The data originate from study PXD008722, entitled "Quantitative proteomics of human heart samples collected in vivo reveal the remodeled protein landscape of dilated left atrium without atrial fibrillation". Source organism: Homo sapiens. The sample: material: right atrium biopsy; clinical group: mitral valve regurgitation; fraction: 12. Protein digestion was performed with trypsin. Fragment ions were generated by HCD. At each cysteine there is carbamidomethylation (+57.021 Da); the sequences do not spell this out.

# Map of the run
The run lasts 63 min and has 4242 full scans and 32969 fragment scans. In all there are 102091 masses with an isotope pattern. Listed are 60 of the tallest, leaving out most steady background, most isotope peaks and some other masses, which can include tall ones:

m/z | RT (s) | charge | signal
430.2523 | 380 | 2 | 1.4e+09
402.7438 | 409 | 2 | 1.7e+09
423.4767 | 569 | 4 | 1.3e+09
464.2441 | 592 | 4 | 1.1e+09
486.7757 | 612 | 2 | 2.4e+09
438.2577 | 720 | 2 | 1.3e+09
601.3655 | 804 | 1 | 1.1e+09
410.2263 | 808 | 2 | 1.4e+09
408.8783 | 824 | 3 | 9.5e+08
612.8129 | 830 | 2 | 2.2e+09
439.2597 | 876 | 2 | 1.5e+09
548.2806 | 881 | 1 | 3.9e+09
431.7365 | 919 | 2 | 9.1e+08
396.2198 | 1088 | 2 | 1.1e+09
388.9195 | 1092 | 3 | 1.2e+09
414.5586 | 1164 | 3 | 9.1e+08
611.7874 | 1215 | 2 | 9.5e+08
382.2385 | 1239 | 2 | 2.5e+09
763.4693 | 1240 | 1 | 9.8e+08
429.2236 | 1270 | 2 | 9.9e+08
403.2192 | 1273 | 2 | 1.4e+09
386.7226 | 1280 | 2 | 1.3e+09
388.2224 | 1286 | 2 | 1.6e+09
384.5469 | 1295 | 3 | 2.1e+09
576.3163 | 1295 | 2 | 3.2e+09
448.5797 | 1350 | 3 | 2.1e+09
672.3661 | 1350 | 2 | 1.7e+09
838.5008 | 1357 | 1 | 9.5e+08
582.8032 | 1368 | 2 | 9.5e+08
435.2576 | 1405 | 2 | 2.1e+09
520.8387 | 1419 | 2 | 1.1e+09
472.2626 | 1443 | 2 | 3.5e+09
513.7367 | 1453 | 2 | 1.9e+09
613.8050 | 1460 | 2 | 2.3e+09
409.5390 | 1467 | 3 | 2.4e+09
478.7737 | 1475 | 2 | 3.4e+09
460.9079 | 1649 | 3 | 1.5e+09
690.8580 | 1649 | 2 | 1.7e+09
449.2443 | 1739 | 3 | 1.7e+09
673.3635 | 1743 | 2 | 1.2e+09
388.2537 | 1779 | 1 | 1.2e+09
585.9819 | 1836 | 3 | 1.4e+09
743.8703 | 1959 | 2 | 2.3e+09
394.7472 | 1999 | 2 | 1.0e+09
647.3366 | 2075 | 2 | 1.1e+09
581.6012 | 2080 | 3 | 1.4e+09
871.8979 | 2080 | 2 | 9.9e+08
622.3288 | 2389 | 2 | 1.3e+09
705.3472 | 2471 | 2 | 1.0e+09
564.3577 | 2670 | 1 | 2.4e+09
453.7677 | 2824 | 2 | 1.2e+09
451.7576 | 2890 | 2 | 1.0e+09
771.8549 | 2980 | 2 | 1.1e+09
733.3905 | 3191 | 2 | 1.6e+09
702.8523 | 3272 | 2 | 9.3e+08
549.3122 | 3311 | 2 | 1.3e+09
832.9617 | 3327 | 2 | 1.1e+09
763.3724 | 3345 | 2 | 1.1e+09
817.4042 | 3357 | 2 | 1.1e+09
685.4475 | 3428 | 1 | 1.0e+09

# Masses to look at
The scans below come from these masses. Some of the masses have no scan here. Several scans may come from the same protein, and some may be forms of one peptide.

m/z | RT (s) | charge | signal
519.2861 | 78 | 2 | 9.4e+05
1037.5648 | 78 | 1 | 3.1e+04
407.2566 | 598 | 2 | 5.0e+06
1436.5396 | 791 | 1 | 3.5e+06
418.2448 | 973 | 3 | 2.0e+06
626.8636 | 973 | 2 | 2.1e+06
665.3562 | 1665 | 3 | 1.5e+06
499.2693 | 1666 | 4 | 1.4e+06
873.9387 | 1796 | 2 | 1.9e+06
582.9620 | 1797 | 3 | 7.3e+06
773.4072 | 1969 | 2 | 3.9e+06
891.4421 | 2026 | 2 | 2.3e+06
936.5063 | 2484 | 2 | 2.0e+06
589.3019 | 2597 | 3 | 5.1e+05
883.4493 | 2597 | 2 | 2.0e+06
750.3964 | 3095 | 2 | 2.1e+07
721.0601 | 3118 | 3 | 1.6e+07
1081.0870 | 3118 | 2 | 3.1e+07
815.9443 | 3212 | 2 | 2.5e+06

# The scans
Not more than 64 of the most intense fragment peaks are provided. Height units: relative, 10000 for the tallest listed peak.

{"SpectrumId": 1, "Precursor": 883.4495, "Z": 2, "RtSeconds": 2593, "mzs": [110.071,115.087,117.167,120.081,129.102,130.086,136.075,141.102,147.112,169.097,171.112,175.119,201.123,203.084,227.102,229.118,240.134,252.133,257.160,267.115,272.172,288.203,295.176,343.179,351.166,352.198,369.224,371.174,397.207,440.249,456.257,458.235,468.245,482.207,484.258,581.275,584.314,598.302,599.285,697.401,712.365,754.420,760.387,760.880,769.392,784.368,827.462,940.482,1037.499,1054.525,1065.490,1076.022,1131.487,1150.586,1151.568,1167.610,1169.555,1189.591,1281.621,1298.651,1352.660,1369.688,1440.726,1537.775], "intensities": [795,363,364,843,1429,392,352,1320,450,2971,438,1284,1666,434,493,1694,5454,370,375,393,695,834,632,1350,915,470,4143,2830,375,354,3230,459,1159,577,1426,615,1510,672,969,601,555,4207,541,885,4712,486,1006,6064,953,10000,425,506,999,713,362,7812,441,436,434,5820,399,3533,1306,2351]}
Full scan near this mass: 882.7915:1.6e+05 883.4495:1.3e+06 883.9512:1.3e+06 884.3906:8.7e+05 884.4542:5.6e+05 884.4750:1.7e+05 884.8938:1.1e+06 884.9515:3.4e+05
Fragment ions:
m/z 175.12: y1 +R
m/z 272.17: y2 +P
m/z 369.22: y3 +P
m/z 456.26: y4 +S
m/z 584.31: y5 +Q
m/z 697.40: y6 +L
m/z 754.42: y7 +G
m/z 940.48: y9 +GE
m/z 1054.53: y10 +N
m/z 1167.61: y11 +L
m/z 1298.65: y12 +M
m/z 1369.69: y13 +A
m/z 1440.73: y14 +A
m/z 1537.78: y15 +P
m/z 769.39: y15^2
m/z 229.12: b2 +VE
m/z 397.21: b4 +PA
m/z 468.25: b5 +A
m/z 599.29: b6 +M
m/z 712.37: b7 +L
m/z 352.20: y3-17
m/z 1037.50: y10-17
m/z 1150.59: y11-17
m/z 1281.62: y12-17
m/z 1352.66: y13-17
m/z 760.39: y15-18^2
m/z 760.88: y15-17^2
m/z 581.28: b6-18
m/z 201.12: a2
m/z 440.25: a5
m/z 141.10: int PA-28
m/z 169.10: int PA
m/z 171.11: int GL
m/z 203.08: int AM
m/z 227.10: int EP
m/z 240.13: int PAA
m/z 371.17: int PAAM
m/z 484.26: int PAAML
m/z 598.30: int PAAMLN
Proposed peptides: {"VEPAAMLNGEGLQSPPR": "99%"}

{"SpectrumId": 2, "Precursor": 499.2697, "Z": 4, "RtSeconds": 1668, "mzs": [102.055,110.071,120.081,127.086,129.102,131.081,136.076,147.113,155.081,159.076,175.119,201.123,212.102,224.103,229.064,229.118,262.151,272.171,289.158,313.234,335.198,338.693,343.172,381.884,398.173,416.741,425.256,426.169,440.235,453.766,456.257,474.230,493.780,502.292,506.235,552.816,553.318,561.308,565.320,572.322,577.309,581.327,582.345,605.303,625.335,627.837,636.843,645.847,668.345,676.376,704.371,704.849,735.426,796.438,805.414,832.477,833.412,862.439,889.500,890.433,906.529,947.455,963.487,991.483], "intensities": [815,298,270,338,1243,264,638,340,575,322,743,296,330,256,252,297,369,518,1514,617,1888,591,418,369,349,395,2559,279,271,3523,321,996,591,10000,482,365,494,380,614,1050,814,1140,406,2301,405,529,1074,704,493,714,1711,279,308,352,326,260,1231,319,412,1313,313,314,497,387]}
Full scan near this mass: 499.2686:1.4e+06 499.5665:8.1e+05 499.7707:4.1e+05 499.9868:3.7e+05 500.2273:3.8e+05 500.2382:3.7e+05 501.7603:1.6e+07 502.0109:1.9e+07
Fragment ions:
m/z 175.12: y1 +R
m/z 272.17: y2 +P
m/z 582.35: y5 +GPR
m/z 425.26: y8^2 +PGL
m/z 906.53: y9 +G
m/z 453.77: y9^2
m/z 502.29: y10^2 +P
m/z 335.20: y10^3
m/z 552.82: y11^2 +T
m/z 581.33: y12^2 +G
m/z 645.85: y13^2 +E
m/z 343.17: b3 +ADR
m/z 506.24: b4 +Y
m/z 605.30: b5 +V
m/z 704.37: b6 +V
m/z 833.41: b7 +E
m/z 890.43: b8 +G
m/z 991.48: b9 +T
m/z 565.32: y5-17
m/z 735.43: y7-17
m/z 832.48: y8-17
m/z 416.74: y8-17^2
m/z 889.50: y9-17
m/z 493.78: y10-17^2
m/z 572.32: y12-18^2
m/z 636.84: y13-18^2
m/z 159.08: a2
m/z 577.31: a5
m/z 676.38: a6
m/z 805.41: a7
m/z 862.44: a8
m/z 963.49: a9
m/z 127.09: int PG-28
m/z 155.08: int PG
m/z 201.12: int VE-28
m/z 212.10: int GPG
m/z 229.12: int VE
m/z 102.06: imm. E
m/z 136.08: imm. Y
m/z 553.32: y11^2 13C
Proposed peptides: {"ADRYVVEGTPGPGLGPRPR": "99%"}

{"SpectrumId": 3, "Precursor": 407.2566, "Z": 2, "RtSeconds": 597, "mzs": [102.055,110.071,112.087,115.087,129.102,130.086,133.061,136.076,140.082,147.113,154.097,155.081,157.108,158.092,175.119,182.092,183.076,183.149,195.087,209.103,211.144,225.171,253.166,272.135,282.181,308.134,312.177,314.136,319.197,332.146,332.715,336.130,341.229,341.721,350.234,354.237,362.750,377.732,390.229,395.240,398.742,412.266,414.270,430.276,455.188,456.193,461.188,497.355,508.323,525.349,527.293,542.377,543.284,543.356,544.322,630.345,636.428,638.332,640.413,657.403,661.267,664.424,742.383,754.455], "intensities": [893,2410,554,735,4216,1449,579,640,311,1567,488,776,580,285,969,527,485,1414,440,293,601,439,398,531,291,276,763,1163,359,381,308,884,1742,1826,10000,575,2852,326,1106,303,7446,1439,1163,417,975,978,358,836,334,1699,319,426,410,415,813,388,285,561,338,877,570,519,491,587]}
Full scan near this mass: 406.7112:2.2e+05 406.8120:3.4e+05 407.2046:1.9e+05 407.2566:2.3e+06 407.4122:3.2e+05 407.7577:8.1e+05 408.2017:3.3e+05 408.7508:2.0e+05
Fragment ions:
m/z 133.06: y1 +N
m/z 544.32: y5
m/z 657.40: y6 +L
m/z 341.23: b3 +RLA
m/z 412.27: b4 +A
m/z 525.35: b5 +L
m/z 272.14: y2-17
m/z 527.29: y5-17
m/z 253.17: b2-17
m/z 395.24: b4-17
m/z 508.32: b5-17
m/z 664.42: b6-17
m/z 332.72: b6-17^2
m/z 497.36: a5
m/z 398.74: precursor-17^2
m/z 112.09: imm. R-17
Proposed peptides: {"RLAALRN": "99%"}

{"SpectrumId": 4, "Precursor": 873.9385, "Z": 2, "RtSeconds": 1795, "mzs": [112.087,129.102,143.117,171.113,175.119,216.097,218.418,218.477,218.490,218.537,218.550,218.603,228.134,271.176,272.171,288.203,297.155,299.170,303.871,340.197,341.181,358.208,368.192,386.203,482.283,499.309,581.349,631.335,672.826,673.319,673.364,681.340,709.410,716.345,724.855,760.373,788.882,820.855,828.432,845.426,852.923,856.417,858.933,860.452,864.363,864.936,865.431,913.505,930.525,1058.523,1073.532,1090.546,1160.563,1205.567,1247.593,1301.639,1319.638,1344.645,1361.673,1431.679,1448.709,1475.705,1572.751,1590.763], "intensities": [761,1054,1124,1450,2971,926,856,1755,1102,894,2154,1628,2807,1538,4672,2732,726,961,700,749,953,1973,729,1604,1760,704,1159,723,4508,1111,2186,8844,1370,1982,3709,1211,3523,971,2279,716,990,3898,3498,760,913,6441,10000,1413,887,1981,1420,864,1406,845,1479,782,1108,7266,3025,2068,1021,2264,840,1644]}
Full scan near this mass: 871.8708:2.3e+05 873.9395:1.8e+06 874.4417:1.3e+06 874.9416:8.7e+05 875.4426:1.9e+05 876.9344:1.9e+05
Fragment ions:
m/z 175.12: y1 +R
m/z 272.17: y2 +P
m/z 499.31: y4 +AR
m/z 930.53: y8
m/z 1090.55: y9 +C
m/z 1361.67: y12 +PSS
m/z 681.34: y12^2
m/z 1448.71: y13 +S
m/z 724.86: y13^2
m/z 760.37: y14^2 +A
m/z 788.88: y15^2 +G
m/z 845.43: y16^2 +L
m/z 171.11: b2 +GL
m/z 228.13: b3 +G
m/z 299.17: b4 +A
m/z 386.20: b5 +S
m/z 1475.71: b15
m/z 1572.75: b16 +P
m/z 482.28: y4-17
m/z 581.35: y5-17
m/z 709.41: y6-17
m/z 913.51: y8-17
m/z 1073.53: y9-17
m/z 1160.56: y10-17
m/z 1247.59: y11-17
m/z 1344.65: y12-17
m/z 672.83: y12-17^2
m/z 1431.68: y13-17
m/z 716.35: y13-17^2
m/z 368.19: b5-18
m/z 143.12: a2
m/z 271.18: a4
m/z 358.21: a5
m/z 864.94: precursor-18^2
m/z 865.43: precursor-17^2
m/z 216.10: int GAS
m/z 112.09: imm. R-17
Proposed peptides: {"GLGASPSSCGFQVARPR": "99%"}

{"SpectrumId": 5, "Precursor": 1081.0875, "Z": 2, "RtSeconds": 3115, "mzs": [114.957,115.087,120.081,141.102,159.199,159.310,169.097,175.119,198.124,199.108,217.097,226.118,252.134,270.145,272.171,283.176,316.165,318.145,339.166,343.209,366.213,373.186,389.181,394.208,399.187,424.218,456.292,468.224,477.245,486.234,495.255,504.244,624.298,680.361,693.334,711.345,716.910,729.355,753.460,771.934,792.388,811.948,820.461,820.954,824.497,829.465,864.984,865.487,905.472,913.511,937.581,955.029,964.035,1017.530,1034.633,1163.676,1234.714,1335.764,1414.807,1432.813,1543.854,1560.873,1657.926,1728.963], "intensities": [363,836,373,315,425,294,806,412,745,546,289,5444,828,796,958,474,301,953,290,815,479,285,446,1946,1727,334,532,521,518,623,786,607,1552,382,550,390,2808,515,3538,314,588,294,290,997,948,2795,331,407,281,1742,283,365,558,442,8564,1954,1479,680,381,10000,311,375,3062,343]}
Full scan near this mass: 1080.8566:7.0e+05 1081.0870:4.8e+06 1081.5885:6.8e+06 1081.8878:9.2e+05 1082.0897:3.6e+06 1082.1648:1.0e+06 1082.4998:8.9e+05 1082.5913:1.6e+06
Fragment ions:
m/z 175.12: y1 +R
m/z 272.17: y2 +P
m/z 343.21: y3 +A
m/z 456.29: y4 +L
m/z 753.46: y7 +PTV
m/z 824.50: y8 +A
m/z 937.58: y9 +L
m/z 1034.63: y10 +P
m/z 1163.68: y11 +E
m/z 1234.71: y12 +A
m/z 1335.76: y13 +T
m/z 1432.81: y14 +P
m/z 716.91: y14^2
m/z 1560.87: y15 +Q
m/z 1657.93: y16 +P
m/z 829.47: y16^2
m/z 1728.96: y17 +A
m/z 864.98: y17^2
m/z 913.51: y18^2 +P
m/z 964.04: y19^2 +T
m/z 504.24: b5
m/z 729.36: b7 +PQ
m/z 1414.81: y14-18
m/z 1543.85: y15-17
m/z 771.93: y15-18^2
m/z 820.46: y16-18^2
m/z 820.95: y16-17^2
m/z 955.03: y19-18^2
m/z 217.10: b2-18
m/z 318.15: b3-18
m/z 486.23: b5-18
m/z 711.35: b7-18
m/z 141.10: int PA-28
m/z 169.10: int PA
m/z 198.12: int PQ-28
m/z 199.11: int TP
m/z 226.12: int PQ
m/z 252.13: int TPA-18
m/z 270.15: int TPA
m/z 394.21: int PAPQ
m/z 399.19: int PTAE
m/z 424.22: int PQPT
m/z 495.26: int PQPTA
m/z 624.30: int PQPTAE
m/z 120.08: imm. F
m/z 865.49: y17^2 13C
Proposed peptides: {"FSTPAPQPTAEPLAPTVLAPR": "99%"}

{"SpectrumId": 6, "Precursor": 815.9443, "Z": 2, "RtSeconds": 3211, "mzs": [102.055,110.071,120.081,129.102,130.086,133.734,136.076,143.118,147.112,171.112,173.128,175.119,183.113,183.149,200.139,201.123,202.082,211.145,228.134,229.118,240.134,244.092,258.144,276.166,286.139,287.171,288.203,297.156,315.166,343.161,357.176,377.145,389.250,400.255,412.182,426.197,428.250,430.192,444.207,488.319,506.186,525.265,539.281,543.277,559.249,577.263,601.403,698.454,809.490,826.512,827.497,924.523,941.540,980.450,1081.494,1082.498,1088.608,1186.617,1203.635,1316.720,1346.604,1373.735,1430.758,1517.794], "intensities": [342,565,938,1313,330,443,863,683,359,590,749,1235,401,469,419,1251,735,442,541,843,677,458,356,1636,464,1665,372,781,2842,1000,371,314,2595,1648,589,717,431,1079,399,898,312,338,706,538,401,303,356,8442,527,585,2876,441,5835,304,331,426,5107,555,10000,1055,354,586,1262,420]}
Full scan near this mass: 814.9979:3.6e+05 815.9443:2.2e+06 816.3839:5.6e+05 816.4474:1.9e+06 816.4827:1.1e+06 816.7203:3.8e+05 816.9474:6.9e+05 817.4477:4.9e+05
Fragment ions:
m/z 175.12: y1 +R
m/z 276.17: y2 +T
m/z 389.25: y3 +I
m/z 488.32: y4 +V
m/z 601.40: y5 +L
m/z 698.45: y6 +P
m/z 827.50: y7 +Q(deam)
m/z 941.54: y8 +N
m/z 1088.61: y9 +F
m/z 1203.64: y10 +D
m/z 1316.72: y11 +I
m/z 1373.74: y12 +G
m/z 1430.76: y13 +G
m/z 1517.79: y14 +S
m/z 201.12: b2 +LS
m/z 258.14: b3 +G
m/z 315.17: b4 +G
m/z 428.25: b5 +I
m/z 543.28: b6 +D
m/z 809.49: y7-18
m/z 1186.62: y10-17
m/z 183.11: b2-18
m/z 240.13: b3-18
m/z 297.16: b4-18
m/z 525.27: b6-18
m/z 173.13: a2
m/z 287.17: a4
m/z 400.26: a5
m/z 143.12: int GI-28
m/z 171.11: int GI
m/z 183.15: int PL-28
m/z 202.08: int SGG
m/z 211.15: int PL
m/z 228.13: int GGI
m/z 229.12: int ID
m/z 244.09: int NQ(deam)
m/z 286.14: int GID
m/z 343.16: int GGID
m/z 377.15: int DFN
m/z 506.19: int DFNQ(deam)
m/z 120.08: imm. F
Proposed peptides: {"LSGGIDFNQ(deam)PLVITR": "50%", "LSGGIDFN(deam)QPLVITR": "45%"}
The fragments leave the site open.

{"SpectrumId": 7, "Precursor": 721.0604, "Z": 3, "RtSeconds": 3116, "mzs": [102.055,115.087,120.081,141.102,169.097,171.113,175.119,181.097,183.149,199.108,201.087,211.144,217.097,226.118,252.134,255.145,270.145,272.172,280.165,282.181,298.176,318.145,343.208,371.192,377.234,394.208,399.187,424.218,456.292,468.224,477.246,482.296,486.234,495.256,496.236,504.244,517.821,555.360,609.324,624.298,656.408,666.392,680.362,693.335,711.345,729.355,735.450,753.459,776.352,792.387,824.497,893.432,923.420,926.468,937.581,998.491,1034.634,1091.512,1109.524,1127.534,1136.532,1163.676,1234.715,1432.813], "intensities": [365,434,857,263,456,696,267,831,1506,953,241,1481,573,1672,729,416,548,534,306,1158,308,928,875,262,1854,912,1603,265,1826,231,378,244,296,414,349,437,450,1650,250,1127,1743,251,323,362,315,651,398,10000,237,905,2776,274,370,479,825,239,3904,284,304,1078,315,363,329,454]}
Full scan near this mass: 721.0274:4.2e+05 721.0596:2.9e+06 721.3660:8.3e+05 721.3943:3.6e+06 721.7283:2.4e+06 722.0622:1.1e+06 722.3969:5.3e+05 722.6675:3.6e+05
Same neutral mass as scan 5, at another charge and at about the same time. The peaks in common include scan 5's y4, y7, y8, y9, y10, y11, y12 and y14.
Fragment ions:
m/z 175.12: y1 +R
m/z 272.17: y2 +P
m/z 343.21: y3 +A
m/z 456.29: y4 +L
m/z 555.36: y5 +V
m/z 656.41: y6 +T
m/z 753.46: y7 +P
m/z 377.23: y7^2
m/z 824.50: y8 +A
m/z 937.58: y9 +L
m/z 1034.63: y10 +P
m/z 517.82: y10^2
m/z 1163.68: y11 +E
m/z 1234.72: y12 +A
m/z 1432.81: y14 +PT
m/z 504.24: b5
m/z 729.36: b7 +PQ
m/z 998.49: b10 +PTA
m/z 1127.53: b11 +E
m/z 255.15: y2-17
m/z 735.45: y7-18
m/z 217.10: b2-18
m/z 318.15: b3-18
m/z 486.23: b5-18
m/z 711.35: b7-18
m/z 1109.52: b11-18
m/z 141.10: int PA-28
m/z 169.10: int PA
m/z 171.11: int TP-28
m/z 181.10: int TP-18
m/z 183.15: int PL-28
m/z 199.11: int TP
m/z 201.09: int AE
m/z 211.14: int PL
m/z 226.12: int PQ
m/z 252.13: int TPA-18
m/z 270.15: int TPA
m/z 280.17: int PTV-18
m/z 282.18: int PLA
m/z 298.18: int PTV
m/z 394.21: int PAPQ
m/z 399.19: int PTAE
m/z 424.22: int PQPT
m/z 482.30: int PTVLA
m/z 495.26: int PQPTA
m/z 496.24: int PTAEP
m/z 609.32: int PTAEPL
m/z 624.30: int PQPTAE
m/z 102.06: imm. E
m/z 120.08: imm. F
Proposed peptides: {"FSTPAPQPTAEPLAPTVLAPR": "99%"}

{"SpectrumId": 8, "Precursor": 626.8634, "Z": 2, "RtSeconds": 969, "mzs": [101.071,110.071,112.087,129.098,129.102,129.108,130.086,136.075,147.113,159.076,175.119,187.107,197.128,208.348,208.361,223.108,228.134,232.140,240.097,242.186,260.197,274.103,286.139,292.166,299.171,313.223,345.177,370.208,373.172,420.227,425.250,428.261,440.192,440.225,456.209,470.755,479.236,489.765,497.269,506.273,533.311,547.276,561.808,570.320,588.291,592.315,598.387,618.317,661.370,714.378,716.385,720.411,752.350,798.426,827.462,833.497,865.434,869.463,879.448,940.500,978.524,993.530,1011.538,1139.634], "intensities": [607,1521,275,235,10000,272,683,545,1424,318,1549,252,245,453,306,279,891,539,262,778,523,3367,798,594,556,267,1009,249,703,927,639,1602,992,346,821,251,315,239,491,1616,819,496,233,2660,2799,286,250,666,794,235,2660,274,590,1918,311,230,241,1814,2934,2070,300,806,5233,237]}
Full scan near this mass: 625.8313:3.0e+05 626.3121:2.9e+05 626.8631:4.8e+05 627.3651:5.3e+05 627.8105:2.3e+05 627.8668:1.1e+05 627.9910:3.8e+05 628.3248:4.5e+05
Fragment ions:
m/z 147.11: y1 +K
m/z 260.20: y2 +L
m/z 420.23: y3 +C
m/z 533.31: y4 +L
m/z 661.37: y5 +Q
m/z 798.43: y6 +H
m/z 869.46: y7 +A
m/z 940.50: y8 +A
m/z 470.76: y8^2
m/z 1011.54: y9 +A
m/z 506.27: y9^2
m/z 1139.63: y10 +K
m/z 570.32: y10^2
m/z 242.19: b2 +IK
m/z 313.22: b3 +A
m/z 720.41: b7
m/z 833.50: b8 +L
m/z 993.53: b9 +C
m/z 497.27: b9^2
m/z 129.10: y1-18
m/z 130.09: y1-17
m/z 561.81: y10-17^2
m/z 101.07: imm. Q
m/z 110.07: imm. H
Proposed peptides: {"IKAAAHQLCLK": "99%"}

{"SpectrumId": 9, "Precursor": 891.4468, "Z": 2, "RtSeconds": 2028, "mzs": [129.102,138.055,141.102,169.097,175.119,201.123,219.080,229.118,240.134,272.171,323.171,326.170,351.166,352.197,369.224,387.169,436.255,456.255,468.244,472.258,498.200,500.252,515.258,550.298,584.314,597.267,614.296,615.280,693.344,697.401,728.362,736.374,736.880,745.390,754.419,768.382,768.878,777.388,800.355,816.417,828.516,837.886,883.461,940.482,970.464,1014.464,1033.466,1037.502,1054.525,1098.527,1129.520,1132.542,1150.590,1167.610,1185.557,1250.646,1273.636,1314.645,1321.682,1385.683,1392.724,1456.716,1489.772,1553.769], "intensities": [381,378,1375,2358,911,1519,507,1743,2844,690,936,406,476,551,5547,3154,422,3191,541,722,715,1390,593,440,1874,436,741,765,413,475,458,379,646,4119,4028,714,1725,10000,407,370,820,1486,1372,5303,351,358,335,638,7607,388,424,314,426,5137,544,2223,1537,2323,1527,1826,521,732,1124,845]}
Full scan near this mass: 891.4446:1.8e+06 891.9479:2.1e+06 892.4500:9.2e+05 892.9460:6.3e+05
Against scan 1, the neutral mass is about 15.99 Da heavier. Shared peaks include scan 1's y3, y4, y5, y6, y7, y9, y10 and y11. Shifted by that mass: scan 1's b6 to 615.28, b7 to 728.36, y12 to 1314.65, y13 to 1385.68, y14 to 1456.72.
Fragment ions:
m/z 175.12: y1 +R
m/z 272.17: y2 +P
m/z 369.22: y3 +P
m/z 456.26: y4 +S
m/z 584.31: y5 +Q
m/z 697.40: y6 +L
m/z 754.42: y7 +G
m/z 883.46: y8 +E
m/z 940.48: y9 +G
m/z 1054.53: y10 +N
m/z 1167.61: y11 +L
m/z 1314.65: y12 +M(ox)
m/z 1385.68: y13 +A
m/z 693.34: y13^2
m/z 1456.72: y14 +A
m/z 1553.77: y15 +P
m/z 777.39: y15^2
m/z 229.12: b2 +VE
m/z 326.17: b3 +P
m/z 468.24: b5 +AA
m/z 615.28: b6 +M(ox)
m/z 728.36: b7 +L
m/z 352.20: y3-17
m/z 1037.50: y10-17
m/z 1150.59: y11-17
m/z 1250.65: y12-64
m/z 1321.68: y13-64
m/z 1392.72: y14-64
m/z 1489.77: y15-64
m/z 745.39: y15-64^2
m/z 768.38: y15-18^2
m/z 768.88: y15-17^2
m/z 597.27: b6-18
m/z 201.12: a2
m/z 141.10: int PA-28
m/z 169.10: int PA
m/z 219.08: int AM(ox)
m/z 240.13: int PAA
m/z 387.17: int PAAM(ox)
m/z 500.25: int PAAM(ox)L
m/z 614.30: int PAAM(ox)LN
Proposed peptides: {"VEPAAM(ox)LNGEGLQSPPR": "99%"}

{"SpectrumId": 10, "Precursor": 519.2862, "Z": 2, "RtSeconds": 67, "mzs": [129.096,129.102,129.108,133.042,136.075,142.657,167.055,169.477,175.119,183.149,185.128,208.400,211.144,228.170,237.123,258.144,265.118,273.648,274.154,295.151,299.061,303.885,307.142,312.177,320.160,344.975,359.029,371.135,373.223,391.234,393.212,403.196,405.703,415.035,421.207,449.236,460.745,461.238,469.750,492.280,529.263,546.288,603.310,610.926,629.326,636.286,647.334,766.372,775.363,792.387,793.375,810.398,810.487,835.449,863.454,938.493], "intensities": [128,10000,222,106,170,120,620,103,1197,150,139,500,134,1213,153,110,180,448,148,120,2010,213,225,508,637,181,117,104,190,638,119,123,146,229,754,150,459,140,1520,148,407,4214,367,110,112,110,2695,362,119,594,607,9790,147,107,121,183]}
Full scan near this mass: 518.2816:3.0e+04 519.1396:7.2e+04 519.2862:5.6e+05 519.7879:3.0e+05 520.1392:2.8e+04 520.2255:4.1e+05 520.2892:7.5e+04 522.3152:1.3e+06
Fragment ions:
m/z 175.12: y1 +R
m/z 312.18: y2 +H
m/z 449.24: y3 +H
m/z 546.29: y4 +P
m/z 273.65: y4^2
m/z 647.33: y5 +T
m/z 810.40: y6 +Y
m/z 405.70: y6^2
m/z 938.49: y7 +K
m/z 469.75: y7^2
m/z 228.17: b2 +VK
m/z 391.23: b3 +Y
m/z 492.28: b4 +T
m/z 863.45: b7 +PHH
m/z 295.15: y2-17
m/z 529.26: y4-17
m/z 629.33: y5-18
m/z 792.39: y6-18
m/z 793.38: y6-17
m/z 460.75: y7-18^2
m/z 461.24: y7-17^2
m/z 211.14: b2-17
m/z 373.22: b3-18
m/z 237.12: int YT-28
m/z 265.12: int YT
m/z 393.21: int KYT
m/z 136.08: imm. Y
Proposed peptides: {"VKYTPHHR": "99%"}

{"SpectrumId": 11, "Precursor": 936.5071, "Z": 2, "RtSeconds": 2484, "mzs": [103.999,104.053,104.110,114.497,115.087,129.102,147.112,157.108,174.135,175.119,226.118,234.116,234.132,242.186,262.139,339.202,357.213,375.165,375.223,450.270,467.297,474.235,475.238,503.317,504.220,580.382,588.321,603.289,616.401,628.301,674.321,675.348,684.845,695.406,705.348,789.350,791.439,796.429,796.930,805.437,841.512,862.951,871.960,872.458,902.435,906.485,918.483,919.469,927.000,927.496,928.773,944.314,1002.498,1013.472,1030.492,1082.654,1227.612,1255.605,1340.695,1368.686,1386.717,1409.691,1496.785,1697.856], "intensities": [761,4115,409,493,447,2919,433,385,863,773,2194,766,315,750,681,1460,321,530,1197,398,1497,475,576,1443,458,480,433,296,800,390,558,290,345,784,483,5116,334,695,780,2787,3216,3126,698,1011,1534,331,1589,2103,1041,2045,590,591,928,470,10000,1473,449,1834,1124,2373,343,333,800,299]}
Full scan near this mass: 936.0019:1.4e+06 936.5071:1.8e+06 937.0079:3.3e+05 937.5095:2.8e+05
Fragment ions: -
Proposed peptides: no confident match

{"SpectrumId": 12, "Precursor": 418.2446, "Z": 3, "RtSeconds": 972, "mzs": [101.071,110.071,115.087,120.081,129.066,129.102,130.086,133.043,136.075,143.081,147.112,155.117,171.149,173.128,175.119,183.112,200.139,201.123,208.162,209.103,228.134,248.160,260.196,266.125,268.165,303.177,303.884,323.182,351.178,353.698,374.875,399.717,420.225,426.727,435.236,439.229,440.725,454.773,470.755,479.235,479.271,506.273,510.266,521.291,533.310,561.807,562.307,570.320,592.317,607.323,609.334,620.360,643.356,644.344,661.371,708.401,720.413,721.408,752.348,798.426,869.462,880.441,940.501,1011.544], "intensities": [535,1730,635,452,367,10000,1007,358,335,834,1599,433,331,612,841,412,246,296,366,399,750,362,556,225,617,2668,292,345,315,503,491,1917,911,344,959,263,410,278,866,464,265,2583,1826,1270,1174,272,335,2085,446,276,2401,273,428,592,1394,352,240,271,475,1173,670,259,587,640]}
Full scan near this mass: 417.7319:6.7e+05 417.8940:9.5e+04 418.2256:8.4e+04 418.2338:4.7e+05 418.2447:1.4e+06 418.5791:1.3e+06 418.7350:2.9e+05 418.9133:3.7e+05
Same neutral mass as scan 8, at another charge and at about the same time. The peaks in common include that scan's y5, y6, y7, y8, y8^2, y9, y9^2 and y10^2.
Fragment ions:
m/z 147.11: y1 +K
m/z 260.20: y2 +L
m/z 420.23: y3 +C
m/z 533.31: y4 +L
m/z 661.37: y5 +Q
m/z 798.43: y6 +H
m/z 399.72: y6^2
m/z 869.46: y7 +A
m/z 435.24: y7^2
m/z 940.50: y8 +A
m/z 470.76: y8^2
m/z 1011.54: y9 +A
m/z 506.27: y9^2
m/z 570.32: y10^2 +K
m/z 720.41: b7
m/z 129.10: y1-18
m/z 130.09: y1-17
m/z 644.34: y5-17
m/z 426.73: y7-17^2
m/z 561.81: y10-17^2
m/z 351.18: int AAAH
m/z 101.07: imm. Q
m/z 110.07: imm. H
m/z 133.04: imm. C(cam)
m/z 562.31: y10-17^2 13C
Proposed peptides: {"IKAAAHQLCLK": "99%"}

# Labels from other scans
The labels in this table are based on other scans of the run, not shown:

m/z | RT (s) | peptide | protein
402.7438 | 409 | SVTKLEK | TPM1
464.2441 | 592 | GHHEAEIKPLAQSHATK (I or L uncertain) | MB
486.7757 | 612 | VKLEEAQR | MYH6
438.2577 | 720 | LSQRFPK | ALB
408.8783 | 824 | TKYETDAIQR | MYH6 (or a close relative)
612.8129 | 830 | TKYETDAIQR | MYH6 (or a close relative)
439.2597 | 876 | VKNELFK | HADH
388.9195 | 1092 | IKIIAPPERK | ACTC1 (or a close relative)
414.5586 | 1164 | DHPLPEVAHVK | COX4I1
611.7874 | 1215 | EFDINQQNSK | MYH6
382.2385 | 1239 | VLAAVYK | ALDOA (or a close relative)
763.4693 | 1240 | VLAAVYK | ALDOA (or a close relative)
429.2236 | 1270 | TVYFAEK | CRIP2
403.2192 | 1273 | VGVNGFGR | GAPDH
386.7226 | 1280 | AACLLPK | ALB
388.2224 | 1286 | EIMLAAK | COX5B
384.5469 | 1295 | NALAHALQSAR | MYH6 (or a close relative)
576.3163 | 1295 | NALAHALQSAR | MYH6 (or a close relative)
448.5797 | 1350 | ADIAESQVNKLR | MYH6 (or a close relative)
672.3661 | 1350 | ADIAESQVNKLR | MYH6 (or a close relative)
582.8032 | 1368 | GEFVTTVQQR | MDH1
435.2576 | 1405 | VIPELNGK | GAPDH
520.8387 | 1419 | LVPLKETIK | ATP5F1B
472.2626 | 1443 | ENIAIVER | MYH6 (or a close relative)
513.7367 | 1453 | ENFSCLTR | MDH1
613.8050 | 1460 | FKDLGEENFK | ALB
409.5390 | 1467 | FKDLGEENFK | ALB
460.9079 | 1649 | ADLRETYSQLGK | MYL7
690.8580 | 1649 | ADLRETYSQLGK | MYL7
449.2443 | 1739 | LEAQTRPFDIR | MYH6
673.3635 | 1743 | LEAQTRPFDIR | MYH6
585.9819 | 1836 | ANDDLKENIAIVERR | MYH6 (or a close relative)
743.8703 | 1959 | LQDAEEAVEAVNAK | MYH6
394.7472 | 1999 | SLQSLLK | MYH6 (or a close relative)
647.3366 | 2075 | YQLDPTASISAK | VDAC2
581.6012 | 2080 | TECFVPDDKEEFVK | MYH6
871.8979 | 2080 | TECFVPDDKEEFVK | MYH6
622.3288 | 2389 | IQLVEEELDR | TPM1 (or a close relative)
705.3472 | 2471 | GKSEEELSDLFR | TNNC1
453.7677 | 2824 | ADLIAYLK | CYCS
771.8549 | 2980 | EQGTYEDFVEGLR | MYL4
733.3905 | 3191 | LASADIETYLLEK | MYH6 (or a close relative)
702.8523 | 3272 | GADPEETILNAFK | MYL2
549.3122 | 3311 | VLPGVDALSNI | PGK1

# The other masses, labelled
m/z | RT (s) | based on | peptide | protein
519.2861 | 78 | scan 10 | VKYTPHHR | QARS1
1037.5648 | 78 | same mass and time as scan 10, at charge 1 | VKYTPHHR | QARS1
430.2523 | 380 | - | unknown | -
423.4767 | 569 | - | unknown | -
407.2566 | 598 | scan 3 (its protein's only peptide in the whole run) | RLAALRN | CHMP1A (rests on one peptide)
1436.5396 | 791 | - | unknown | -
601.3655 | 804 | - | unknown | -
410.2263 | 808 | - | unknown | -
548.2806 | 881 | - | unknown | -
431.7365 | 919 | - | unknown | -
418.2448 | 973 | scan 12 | IKAAAHQLCLK | PDLIM3
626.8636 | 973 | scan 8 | IKAAAHQLCLK | PDLIM3
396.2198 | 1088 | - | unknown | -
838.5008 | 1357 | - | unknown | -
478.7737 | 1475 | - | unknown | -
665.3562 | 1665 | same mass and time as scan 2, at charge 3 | ADRYVVEGTPGPGLGPRPR | SYNPO2L
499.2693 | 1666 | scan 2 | ADRYVVEGTPGPGLGPRPR | SYNPO2L
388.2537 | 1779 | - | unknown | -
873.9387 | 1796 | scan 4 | GLGASPSSCGFQVARPR | SYNPO2L
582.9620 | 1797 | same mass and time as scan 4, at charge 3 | GLGASPSSCGFQVARPR | SYNPO2L
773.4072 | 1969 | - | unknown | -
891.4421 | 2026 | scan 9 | VEPAAM(ox)LNGEGLQSPPR | SYNPO2L
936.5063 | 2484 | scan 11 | unknown | -
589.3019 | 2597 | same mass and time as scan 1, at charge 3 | VEPAAMLNGEGLQSPPR | SYNPO2L
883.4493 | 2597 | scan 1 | VEPAAMLNGEGLQSPPR | SYNPO2L
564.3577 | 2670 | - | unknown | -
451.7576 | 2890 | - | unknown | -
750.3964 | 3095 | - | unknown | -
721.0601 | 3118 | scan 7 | FSTPAPQPTAEPLAPTVLAPR | SYNPO2L
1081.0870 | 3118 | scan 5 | FSTPAPQPTAEPLAPTVLAPR | SYNPO2L
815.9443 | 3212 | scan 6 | LSGGIDFNQ(deam)PLVITR (site uncertain) | PDLIM3
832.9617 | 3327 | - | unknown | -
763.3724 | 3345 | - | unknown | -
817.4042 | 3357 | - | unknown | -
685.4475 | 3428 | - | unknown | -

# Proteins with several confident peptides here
- Scans 1, 2, 4, 5, 7 and 9: 4 peptides of Synaptopodin 2-like protein (SYNPO2L, Q9H987). These scans cover residues 408-424, 769-787, 890-910 and 941-957 of its 977 residues.
- Scans 6, 8 and 12: 2 peptides of PDZ and LIM domain protein 3 (PDLIM3, Q53GG5). These scans cover residues 17-31 and 69-79 of its 364 residues.